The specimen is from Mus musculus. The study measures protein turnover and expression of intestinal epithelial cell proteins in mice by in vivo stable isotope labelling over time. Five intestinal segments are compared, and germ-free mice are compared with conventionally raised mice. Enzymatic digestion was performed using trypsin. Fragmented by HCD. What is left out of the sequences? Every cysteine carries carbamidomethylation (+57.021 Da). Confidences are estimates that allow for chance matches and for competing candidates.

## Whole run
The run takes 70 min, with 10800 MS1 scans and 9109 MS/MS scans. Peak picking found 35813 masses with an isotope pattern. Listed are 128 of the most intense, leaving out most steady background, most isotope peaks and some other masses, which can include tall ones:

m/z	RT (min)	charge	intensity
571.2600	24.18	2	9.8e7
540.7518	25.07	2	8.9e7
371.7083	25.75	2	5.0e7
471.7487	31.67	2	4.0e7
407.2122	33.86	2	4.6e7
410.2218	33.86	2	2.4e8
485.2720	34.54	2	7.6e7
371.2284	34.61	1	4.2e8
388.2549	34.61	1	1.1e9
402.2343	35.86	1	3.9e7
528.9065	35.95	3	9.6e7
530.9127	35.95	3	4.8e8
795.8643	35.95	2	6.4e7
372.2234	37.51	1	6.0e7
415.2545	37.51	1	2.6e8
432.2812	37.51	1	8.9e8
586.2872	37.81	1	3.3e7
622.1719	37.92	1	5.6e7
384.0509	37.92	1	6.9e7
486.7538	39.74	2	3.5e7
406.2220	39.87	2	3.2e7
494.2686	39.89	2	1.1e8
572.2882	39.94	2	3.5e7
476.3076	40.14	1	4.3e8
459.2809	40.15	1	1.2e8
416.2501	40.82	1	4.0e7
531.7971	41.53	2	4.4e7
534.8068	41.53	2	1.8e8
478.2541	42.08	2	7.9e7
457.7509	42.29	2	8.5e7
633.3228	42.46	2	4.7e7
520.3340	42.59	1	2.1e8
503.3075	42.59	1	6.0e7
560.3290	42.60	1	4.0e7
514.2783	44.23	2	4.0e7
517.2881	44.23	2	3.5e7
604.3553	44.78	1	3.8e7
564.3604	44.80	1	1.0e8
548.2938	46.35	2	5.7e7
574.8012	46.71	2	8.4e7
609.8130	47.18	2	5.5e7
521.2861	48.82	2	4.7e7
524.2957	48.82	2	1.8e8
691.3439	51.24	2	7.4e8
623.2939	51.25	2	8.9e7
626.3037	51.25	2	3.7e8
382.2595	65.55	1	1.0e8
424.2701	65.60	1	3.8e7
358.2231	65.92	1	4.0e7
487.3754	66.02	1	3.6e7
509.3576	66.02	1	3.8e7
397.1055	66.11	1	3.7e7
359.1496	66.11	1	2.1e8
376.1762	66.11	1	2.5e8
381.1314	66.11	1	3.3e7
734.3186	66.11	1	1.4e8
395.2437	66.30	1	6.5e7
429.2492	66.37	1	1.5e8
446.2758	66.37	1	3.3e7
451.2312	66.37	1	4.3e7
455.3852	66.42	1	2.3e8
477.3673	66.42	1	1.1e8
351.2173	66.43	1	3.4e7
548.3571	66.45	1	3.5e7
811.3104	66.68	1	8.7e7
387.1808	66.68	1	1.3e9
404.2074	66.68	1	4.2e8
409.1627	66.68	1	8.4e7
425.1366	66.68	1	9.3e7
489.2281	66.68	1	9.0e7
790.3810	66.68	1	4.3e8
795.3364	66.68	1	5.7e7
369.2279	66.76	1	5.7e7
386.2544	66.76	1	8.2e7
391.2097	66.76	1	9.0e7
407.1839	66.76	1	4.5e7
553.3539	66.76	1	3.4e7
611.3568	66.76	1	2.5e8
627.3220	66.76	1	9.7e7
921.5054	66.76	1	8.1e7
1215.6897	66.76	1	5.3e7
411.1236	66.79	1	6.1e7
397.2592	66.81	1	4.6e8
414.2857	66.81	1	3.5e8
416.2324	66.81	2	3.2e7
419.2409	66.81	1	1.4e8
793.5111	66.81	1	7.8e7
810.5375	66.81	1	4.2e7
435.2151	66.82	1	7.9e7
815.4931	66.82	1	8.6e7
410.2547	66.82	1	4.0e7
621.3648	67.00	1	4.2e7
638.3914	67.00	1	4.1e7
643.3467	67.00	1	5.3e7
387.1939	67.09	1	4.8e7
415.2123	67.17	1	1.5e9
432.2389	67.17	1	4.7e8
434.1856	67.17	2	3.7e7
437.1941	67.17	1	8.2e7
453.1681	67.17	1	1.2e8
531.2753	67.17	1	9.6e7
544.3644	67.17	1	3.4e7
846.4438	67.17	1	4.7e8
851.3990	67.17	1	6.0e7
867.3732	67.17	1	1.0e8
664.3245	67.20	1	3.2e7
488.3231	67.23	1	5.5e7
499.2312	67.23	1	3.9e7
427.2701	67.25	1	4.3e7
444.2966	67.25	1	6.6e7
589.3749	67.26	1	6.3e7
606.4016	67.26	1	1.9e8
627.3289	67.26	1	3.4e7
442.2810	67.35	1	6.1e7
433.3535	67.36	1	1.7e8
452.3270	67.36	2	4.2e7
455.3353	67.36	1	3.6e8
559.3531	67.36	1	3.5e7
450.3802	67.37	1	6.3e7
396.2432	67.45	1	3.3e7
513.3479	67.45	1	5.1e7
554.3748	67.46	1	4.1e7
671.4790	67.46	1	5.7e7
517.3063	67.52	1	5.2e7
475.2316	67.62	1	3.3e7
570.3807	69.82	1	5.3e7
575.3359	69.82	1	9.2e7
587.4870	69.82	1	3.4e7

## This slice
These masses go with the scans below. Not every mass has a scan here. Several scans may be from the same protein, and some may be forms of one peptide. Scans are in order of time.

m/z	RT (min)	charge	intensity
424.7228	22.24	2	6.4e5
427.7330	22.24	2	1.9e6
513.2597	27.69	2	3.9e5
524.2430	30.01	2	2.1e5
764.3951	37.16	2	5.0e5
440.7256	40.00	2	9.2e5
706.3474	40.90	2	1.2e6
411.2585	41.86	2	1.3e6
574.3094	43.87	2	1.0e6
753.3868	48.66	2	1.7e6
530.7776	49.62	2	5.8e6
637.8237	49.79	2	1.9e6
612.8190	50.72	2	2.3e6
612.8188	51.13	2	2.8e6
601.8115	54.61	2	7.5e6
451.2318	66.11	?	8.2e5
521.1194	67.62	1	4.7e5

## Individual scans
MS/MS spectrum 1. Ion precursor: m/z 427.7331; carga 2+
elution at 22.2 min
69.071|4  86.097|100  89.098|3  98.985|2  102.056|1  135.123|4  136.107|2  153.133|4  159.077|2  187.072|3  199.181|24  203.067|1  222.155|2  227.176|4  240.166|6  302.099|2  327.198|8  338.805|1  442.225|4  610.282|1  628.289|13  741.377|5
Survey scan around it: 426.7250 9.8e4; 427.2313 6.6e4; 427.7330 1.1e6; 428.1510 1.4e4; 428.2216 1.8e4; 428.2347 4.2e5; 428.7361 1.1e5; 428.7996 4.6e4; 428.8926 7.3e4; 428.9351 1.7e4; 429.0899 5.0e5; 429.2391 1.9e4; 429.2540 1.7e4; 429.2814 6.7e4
Leading candidate: ILGEDSSK[Label:13C(6)]
Confidence: 99%
Protein: Serpin B6 (Serpinb6, Q60854)
Assigned peaks:
153.133 y1
240.166 y2
327.198 y3
442.225 y4
628.289 y6
741.377 y7
227.176 b2
135.123 y1-H2O
136.107 y1-NH3
222.155 y2-H2O
610.282 y6-H2O
199.181 a2
159.077 GE-CO internal
187.072 GE internal
203.067 DS internal
302.099 GED internal
86.097 immonium L/I
102.056 immonium E

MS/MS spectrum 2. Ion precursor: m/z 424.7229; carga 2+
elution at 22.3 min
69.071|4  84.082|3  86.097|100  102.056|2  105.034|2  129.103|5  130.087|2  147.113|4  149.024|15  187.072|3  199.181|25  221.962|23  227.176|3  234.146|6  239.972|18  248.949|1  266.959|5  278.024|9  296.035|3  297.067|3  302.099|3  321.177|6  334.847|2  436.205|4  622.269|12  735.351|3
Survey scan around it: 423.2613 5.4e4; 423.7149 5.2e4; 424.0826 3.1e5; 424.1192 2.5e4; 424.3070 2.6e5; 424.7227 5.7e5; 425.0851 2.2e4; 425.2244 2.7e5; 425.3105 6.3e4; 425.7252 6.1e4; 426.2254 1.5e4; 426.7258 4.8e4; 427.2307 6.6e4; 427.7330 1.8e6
Compared with scan 1, this peptide measures about 6.02 Da lighter. Shared peaks include scan 1's b2. Shifted by that mass: scan 1's y1 to 147.113, y2 to 234.146, y3 to 321.177, y4 to 436.205, y6 to 622.269.
Leading candidate: ILGEDSSK
Confidence: 99%
Protein: Serpin B6 (Serpinb6, Q60854)
Assigned peaks:
147.113 y1
234.146 y2
321.177 y3
436.205 y4
622.269 y6
735.351 y7
227.176 b2
129.103 y1-H2O
130.087 y1-NH3
199.181 a2
187.072 GE internal
302.099 GED internal
84.082 immonium K-NH3
86.097 immonium L/I
102.056 immonium E

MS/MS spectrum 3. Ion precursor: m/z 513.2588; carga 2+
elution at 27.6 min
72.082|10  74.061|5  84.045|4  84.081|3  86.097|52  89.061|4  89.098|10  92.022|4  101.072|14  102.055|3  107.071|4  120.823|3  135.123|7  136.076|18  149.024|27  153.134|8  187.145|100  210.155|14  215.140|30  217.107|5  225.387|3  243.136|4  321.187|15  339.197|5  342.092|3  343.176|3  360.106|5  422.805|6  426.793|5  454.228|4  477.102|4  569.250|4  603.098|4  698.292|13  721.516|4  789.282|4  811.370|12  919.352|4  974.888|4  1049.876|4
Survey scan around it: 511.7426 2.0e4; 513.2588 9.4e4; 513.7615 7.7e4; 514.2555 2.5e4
Leading candidate: TLIEDDEGK[Label:13C(6)]
Confidence: 99%
Protein: Unconventional myosin-VIIb (Myo7b, Q99MZ6)
Assigned peaks:
153.134 y1
210.155 y2
339.197 y3
454.228 y4
569.250 y5
698.292 y6
811.370 y7
215.140 b2
135.123 y1-H2O
321.187 y3-H2O
74.061 a1
187.145 a2
243.136 IE internal
342.092 EDD-H2O internal
360.106 EDD internal
84.045 immonium E-H2O
86.097 immonium L/I
102.055 immonium E

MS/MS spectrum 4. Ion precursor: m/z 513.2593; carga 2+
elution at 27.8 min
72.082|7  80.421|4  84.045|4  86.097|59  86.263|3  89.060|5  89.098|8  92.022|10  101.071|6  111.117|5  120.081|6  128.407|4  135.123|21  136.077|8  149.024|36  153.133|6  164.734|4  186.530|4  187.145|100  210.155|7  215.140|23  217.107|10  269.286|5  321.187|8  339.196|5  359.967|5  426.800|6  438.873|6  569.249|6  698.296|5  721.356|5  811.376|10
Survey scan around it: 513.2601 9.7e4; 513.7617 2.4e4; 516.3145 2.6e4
Same precursor as scan 3 and at about the same time. The peaks in common include scan 3's b2, y1, y2, y3, y5, y6 and y7.
Leading candidate: TLIEDDEGK[Label:13C(6)]
Confidence: 99%
Protein: Unconventional myosin-VIIb (Myo7b, Q99MZ6)
Assigned peaks:
153.133 y1
210.155 y2
339.196 y3
569.249 y5
698.296 y6
811.376 y7
215.140 b2
135.123 y1-H2O
321.187 y3-H2O
187.145 a2
84.045 immonium E-H2O
86.097 immonium L/I

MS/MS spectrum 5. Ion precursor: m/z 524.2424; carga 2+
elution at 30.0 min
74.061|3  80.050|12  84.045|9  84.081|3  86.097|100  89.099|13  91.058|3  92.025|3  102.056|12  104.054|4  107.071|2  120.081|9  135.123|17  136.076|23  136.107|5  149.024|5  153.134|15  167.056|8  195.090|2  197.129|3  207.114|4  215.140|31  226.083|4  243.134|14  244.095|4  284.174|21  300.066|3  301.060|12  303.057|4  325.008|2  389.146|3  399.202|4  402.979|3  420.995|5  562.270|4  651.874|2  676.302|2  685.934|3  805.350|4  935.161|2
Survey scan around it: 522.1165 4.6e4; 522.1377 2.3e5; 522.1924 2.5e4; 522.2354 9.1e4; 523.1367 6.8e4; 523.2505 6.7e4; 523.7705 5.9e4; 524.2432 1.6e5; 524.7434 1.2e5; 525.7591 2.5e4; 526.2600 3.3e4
Leading candidate: LEENYDMK[Label:13C(6)]
Confidence: 99%
Protein: a variant or close relative of Serpin B6 (Serpinb6, Q60854)
Assigned peaks:
153.134 y1
284.174 y2
399.202 y3
562.270 y4
676.302 y5
805.350 y6
243.134 b2
135.123 y1-H2O
136.107 y1-NH3
215.140 a2
226.083 EN-H2O internal
244.095 EN internal
84.045 immonium E-H2O
86.097 immonium L/I
102.056 immonium E
104.054 immonium M
136.076 immonium Y

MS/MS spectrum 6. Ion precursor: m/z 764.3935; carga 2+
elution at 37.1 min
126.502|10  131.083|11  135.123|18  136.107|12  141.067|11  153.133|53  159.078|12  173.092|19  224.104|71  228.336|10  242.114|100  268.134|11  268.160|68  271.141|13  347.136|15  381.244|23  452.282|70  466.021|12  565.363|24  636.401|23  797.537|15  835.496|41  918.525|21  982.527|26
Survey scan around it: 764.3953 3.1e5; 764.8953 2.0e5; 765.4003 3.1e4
Leading candidate: GTTASQM[Oxidation]AQALALDK[Label:13C(6)]
Confidence: 99%
Protein: Serpin B6 (Serpinb6, Q60854)
Assigned peaks:
153.133 y1
268.160 y2
381.244 y3
452.282 y4
565.363 y5
636.401 y6
835.496 y8
982.527 y9
159.078 b2
135.123 y1-H2O
136.107 y1-NH3
141.067 b2-H2O
242.114 b3-H2O
131.083 a2
173.092 TA internal
271.141 AQA internal
347.136 QM[Oxidation]A internal

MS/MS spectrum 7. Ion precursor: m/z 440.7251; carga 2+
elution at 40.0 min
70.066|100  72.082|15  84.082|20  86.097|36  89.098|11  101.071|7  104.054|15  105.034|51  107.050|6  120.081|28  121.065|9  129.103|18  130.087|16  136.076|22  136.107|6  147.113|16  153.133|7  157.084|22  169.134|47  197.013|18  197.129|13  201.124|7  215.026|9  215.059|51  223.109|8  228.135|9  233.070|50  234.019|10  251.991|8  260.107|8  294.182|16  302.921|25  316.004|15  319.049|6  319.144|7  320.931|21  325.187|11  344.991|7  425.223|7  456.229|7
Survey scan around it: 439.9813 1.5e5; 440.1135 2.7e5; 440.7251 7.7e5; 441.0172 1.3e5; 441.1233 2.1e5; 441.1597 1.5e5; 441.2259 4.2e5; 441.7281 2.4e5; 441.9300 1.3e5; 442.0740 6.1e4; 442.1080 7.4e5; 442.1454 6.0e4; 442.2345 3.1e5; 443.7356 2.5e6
Leading candidate: PVQMMFK
Confidence: 75%
Protein: Serpin B6 (Serpinb6, Q60854), if the peptide is right
Assigned peaks:
147.113 y1
294.182 y2
425.223 y3
197.129 b2
325.187 b3
456.229 b4
129.103 y1-H2O
130.087 y1-NH3
169.134 a2
70.066 immonium P
72.082 immonium V
84.082 immonium K-NH3
101.071 immonium Q
104.054 immonium M
120.081 immonium F

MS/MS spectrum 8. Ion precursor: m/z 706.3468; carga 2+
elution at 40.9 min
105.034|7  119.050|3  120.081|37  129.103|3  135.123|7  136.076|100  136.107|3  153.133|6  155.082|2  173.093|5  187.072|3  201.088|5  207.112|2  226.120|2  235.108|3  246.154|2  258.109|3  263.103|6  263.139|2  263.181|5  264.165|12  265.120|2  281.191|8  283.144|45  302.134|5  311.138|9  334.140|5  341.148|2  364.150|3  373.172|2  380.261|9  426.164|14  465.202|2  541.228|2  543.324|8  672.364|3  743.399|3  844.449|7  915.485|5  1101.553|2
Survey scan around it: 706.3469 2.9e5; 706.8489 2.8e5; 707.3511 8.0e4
Leading candidate: YFDAATAEYVQK[Label:13C(6)]
Confidence: 99%
Protein: Fructose-1,6-bisphosphatase isozyme 2 (Fbp2, P70695)
Assigned peaks:
153.133 y1
281.191 y2
380.261 y3
543.324 y4
672.364 y5
743.399 y6
844.449 y7
915.485 y8
1101.553 y10
311.138 b2
426.164 b3
135.123 y1-H2O
136.107 y1-NH3
263.181 y2-H2O
264.165 y2-NH3
283.144 a2
155.082 AT-H2O internal
173.093 AT internal
187.072 DA internal
201.088 AE internal
235.108 FD-CO internal
258.109 DAA internal
263.103 FD internal
263.139 YV internal
302.134 TAE internal
334.140 FDA internal
364.150 AEY internal
373.172 ATAE internal
120.081 immonium F
136.076 immonium Y

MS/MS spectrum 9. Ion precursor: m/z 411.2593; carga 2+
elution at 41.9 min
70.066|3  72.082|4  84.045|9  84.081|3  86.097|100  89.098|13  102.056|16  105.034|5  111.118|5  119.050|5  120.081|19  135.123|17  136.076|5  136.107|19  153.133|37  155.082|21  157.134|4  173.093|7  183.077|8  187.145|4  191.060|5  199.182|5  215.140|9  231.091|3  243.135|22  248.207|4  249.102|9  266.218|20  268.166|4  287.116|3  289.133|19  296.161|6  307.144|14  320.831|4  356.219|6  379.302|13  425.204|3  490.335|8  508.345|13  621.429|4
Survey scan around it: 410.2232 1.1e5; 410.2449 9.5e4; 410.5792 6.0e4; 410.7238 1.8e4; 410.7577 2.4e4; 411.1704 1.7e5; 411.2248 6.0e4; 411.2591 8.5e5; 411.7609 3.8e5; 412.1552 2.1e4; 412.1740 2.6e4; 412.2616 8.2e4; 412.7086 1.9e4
Leading candidate: EALELLK[Label:13C(6)]
Confidence: 65%
Other possibilities: EALELIK[Label:13C(6)] [30%]
The I/L forms fit the peaks equally well.
Protein: Alpha-enolase (Eno1, P17182) (or a close relative)
Assigned peaks for the leading candidate:
153.133 y1
266.218 y2
379.302 y3
508.345 y4
621.429 y5
135.123 y1-H2O
136.107 y1-NH3
248.207 y2-H2O
490.335 y4-H2O
183.077 b2-H2O
296.161 b3-H2O
425.204 b4-H2O
102.056 a1
173.093 a2
215.140 LE-CO internal
243.135 LE internal
356.219 LEL internal
84.045 immonium E-H2O
86.097 immonium L/I

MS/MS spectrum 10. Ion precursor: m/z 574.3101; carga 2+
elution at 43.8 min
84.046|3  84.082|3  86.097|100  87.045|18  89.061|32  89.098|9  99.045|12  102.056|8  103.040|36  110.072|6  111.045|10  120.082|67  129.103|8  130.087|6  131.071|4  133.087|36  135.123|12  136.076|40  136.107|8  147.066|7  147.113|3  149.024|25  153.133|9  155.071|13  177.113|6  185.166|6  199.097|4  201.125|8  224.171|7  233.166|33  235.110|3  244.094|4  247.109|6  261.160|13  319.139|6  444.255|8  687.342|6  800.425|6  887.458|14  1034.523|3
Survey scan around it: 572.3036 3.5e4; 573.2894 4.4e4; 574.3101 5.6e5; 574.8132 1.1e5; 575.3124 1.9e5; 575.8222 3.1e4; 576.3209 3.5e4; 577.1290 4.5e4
Leading candidate: IFSLNEGYAK[Label:13C(6)]
Confidence: 99%
Protein: Fructose-1,6-bisphosphatase isozyme 2 (Fbp2, P70695)
Assigned peaks:
153.133 y1
224.171 y2
444.255 y4
687.342 y6
800.425 y7
887.458 y8
1034.523 y9
261.160 b2
135.123 y1-H2O
136.107 y1-NH3
233.166 a2
201.125 SL internal
235.110 FS internal
244.094 NE internal
84.046 immonium E-H2O
86.097 immonium L/I
102.056 immonium E
120.082 immonium F
136.076 immonium Y

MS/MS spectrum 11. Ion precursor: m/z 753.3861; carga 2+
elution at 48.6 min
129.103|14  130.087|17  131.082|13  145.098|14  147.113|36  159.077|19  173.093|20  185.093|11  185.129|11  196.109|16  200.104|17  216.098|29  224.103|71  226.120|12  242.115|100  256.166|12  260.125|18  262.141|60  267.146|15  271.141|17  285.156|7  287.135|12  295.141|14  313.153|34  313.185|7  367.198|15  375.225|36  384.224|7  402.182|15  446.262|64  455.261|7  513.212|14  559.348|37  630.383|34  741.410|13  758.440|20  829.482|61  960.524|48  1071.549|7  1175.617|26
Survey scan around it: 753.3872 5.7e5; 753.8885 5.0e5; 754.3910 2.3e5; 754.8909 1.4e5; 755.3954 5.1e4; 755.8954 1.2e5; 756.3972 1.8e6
Leading candidate: GTTASQMAQALALDK
Confidence: 99%
Protein: Serpin B6 (Serpinb6, Q60854)
Assigned peaks:
147.113 y1
262.141 y2
375.225 y3
446.262 y4
559.348 y5
630.383 y6
758.440 y7
829.482 y8
960.524 y9
1175.617 y11
159.077 b2
260.125 b3
129.103 y1-H2O
130.087 y1-NH3
741.410 y7-NH3
1071.549 y10-NH3
242.115 b3-H2O
313.153 b4-H2O
131.082 a2
145.098 TA-CO internal
173.093 TA internal
185.129 AL internal
200.104 AQ internal
216.098 SQ internal
256.166 ALA internal
271.141 AQA internal
287.135 ASQ internal
384.224 AQAL internal
402.182 MAQA internal

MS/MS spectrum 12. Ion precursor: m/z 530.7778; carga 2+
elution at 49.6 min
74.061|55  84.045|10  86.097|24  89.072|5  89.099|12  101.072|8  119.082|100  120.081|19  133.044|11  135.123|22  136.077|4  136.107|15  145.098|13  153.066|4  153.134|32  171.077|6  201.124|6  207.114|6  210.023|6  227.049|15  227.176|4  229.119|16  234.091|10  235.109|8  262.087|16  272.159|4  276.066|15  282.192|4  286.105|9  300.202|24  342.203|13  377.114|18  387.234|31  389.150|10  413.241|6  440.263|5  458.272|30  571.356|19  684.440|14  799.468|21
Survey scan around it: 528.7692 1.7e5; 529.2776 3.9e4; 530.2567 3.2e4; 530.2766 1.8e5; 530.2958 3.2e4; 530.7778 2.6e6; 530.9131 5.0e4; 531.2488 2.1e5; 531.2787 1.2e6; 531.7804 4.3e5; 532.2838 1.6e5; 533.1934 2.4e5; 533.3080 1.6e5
Leading candidate: TCDLLASFK[Label:13C(6)]
Confidence: 99%
Protein: Serpin B6 (Serpinb6, Q60854)
Assigned peaks:
153.134 y1
300.202 y2
387.234 y3
458.272 y4
571.356 y5
684.440 y6
799.468 y7
262.087 b2
377.114 b3
135.123 y1-H2O
136.107 y1-NH3
282.192 y2-H2O
440.263 y4-H2O
74.061 a1
234.091 a2
201.124 DL-CO internal
207.114 SF-CO internal
227.176 LL internal
229.119 DL internal
235.109 SF internal
272.159 LAS internal
276.066 CD internal
342.203 DLL internal
389.150 CDL internal
413.241 DLLA internal
86.097 immonium L/I
120.081 immonium F
133.044 immonium C(cam)

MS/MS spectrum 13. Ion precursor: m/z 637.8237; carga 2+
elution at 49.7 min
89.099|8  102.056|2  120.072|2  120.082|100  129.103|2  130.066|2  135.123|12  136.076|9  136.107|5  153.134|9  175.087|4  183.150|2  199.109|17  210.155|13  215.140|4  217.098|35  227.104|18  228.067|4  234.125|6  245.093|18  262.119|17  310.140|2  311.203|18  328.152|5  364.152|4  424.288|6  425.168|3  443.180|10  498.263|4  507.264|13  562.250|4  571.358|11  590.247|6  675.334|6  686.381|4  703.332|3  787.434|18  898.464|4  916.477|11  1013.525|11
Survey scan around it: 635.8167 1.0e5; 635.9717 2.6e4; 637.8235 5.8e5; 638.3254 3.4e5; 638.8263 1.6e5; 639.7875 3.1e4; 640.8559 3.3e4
Leading candidate: FNPETDFLTGK[Label:13C(6)]
Confidence: 99%
Protein: Aconitate hydratase, mitochondrial (Aco2, Q99KI0)
Assigned peaks:
153.134 y1
210.155 y2
311.203 y3
424.288 y4
571.358 y5
686.381 y6
787.434 y7
916.477 y8
1013.525 y9
507.264 y9++
262.119 b2
135.123 y1-H2O
136.107 y1-NH3
898.464 y8-H2O
498.263 y9-H2O++
245.093 b2-NH3
234.125 a2
199.109 PE-CO internal
215.140 LT internal
227.104 PE internal
310.140 PET-H2O internal
328.152 PET internal
364.152 TDF internal
443.180 PETD internal
590.247 PETDF internal
703.332 PETDFL internal
102.056 immonium E
120.082 immonium F

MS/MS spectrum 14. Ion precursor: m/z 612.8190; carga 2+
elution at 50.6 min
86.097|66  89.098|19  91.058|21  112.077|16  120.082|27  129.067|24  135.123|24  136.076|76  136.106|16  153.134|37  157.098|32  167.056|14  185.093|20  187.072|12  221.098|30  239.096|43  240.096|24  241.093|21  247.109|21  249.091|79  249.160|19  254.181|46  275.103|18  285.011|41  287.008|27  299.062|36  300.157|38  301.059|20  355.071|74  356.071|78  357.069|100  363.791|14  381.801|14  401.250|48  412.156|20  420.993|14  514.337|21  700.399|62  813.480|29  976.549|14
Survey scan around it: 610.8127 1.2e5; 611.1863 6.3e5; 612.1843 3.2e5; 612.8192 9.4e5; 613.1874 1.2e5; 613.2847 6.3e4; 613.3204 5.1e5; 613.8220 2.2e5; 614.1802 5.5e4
Leading candidate: M[Oxidation]TYIGEIFTK[Label:13C(6)]
Confidence: 99%
Protein: Serpin B6 (Serpinb6, Q60854)
Assigned peaks:
153.134 y1
254.181 y2
401.250 y3
514.337 y4
700.399 y6
813.480 y7
976.549 y8
249.091 b2
412.156 b3
135.123 y1-H2O
136.106 y1-NH3
185.093 b2-CH4SO
221.098 a2
187.072 GE internal
300.157 IGE internal
86.097 immonium L/I
120.082 immonium F
136.076 immonium Y

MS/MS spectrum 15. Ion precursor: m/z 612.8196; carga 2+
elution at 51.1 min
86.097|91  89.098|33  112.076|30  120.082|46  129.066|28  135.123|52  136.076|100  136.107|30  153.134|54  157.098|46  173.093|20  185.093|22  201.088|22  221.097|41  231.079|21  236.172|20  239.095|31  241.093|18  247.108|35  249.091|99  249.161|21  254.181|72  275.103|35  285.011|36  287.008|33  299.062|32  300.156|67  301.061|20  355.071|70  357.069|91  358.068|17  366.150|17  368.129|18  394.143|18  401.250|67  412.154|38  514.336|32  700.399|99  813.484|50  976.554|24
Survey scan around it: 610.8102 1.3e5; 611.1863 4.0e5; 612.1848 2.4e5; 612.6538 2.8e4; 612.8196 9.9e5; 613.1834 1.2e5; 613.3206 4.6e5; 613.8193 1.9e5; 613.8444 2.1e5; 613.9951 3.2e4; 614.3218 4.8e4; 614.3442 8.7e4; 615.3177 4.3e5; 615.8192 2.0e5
The same precursor as scan 14 and at about the same time. Shared peaks include scan 14's b3, y1, y2, y3, y4, y6, y7 and y8.
Leading candidate: M[Oxidation]TYIGEIFTK[Label:13C(6)]
Confidence: 99%
Protein: Serpin B6 (Serpinb6, Q60854)
Assigned peaks:
153.134 y1
254.181 y2
401.250 y3
514.336 y4
700.399 y6
813.484 y7
976.554 y8
249.091 b2
412.154 b3
135.123 y1-H2O
136.107 y1-NH3
236.172 y2-H2O
185.093 b2-CH4SO
231.079 b2-H2O
394.143 b3-H2O
221.097 a2
300.156 IGE internal
86.097 immonium L/I
120.082 immonium F
136.076 immonium Y

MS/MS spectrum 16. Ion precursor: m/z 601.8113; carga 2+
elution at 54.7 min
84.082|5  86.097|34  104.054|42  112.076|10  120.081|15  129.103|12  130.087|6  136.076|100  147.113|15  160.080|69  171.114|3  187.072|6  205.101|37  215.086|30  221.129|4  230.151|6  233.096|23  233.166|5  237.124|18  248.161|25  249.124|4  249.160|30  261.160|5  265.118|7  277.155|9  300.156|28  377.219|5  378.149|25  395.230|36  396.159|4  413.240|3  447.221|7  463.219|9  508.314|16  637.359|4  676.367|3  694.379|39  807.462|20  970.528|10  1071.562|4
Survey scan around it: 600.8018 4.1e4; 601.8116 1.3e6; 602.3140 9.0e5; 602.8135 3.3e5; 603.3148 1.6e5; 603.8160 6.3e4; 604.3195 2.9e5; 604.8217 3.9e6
Leading candidate: MTYIGEIFTK
Confidence: 99%
Protein: Serpin B6 (Serpinb6, Q60854)
Assigned peaks:
147.113 y1
248.161 y2
395.230 y3
508.314 y4
637.359 y5
694.379 y6
807.462 y7
970.528 y8
233.096 b2
396.159 b3
129.103 y1-H2O
130.087 y1-NH3
230.151 y2-H2O
377.219 y3-H2O
676.367 y6-H2O
215.086 b2-H2O
378.149 b3-H2O
205.101 a2
171.114 IG internal
187.072 GE internal
221.129 FT-CO internal
233.166 IF-CO internal
237.124 TY-CO internal
249.124 FT internal
249.160 YI-CO internal
261.160 IF internal
265.118 TY internal
277.155 YI internal
300.156 IGE internal
413.240 IGEI internal
447.221 GEIF internal
463.219 YIGE internal
84.082 immonium K-NH3
86.097 immonium L/I
104.054 immonium M
120.081 immonium F
136.076 immonium Y

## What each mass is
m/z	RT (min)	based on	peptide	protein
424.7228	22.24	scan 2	ILGEDSSK	Serpinb6
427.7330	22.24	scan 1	ILGEDSSK[Label:13C(6)]	Serpinb6
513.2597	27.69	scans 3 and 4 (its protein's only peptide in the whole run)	TLIEDDEGK[Label:13C(6)]	Myo7b (rests on one peptide)
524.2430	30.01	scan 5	LEENYDMK[Label:13C(6)]	a variant or close relative of Serpinb6
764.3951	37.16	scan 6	GTTASQM[Oxidation]AQALALDK[Label:13C(6)]	Serpinb6
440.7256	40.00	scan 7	PVQMMFK (uncertain)	Serpinb6, if the peptide is right
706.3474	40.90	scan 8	YFDAATAEYVQK[Label:13C(6)]	Fbp2
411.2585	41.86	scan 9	EALELLK[Label:13C(6)] (I or L uncertain)	Eno1 (or a close relative)
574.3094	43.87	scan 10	IFSLNEGYAK[Label:13C(6)]	Fbp2
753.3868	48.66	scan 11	GTTASQMAQALALDK	Serpinb6
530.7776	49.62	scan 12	TCDLLASFK[Label:13C(6)]	Serpinb6
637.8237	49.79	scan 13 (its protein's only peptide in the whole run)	FNPETDFLTGK[Label:13C(6)]	Aco2 (rests on one peptide)
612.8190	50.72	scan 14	M[Oxidation]TYIGEIFTK[Label:13C(6)]	Serpinb6
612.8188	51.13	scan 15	M[Oxidation]TYIGEIFTK[Label:13C(6)]	Serpinb6
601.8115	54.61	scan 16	MTYIGEIFTK	Serpinb6
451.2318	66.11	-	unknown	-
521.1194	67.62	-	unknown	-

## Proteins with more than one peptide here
- Scans 1, 2, 5, 6, 11, 12, 14, 15 and 16: 5 peptides of Serpin B6 (Serpinb6, Q60854) or of its close relatives. Scan 7 may belong here too.
- Scans 8 and 10: 2 peptides of Fructose-1,6-bisphosphatase isozyme 2 (Fbp2, P70695). These scans cover residues 209-230 of its 339 residues.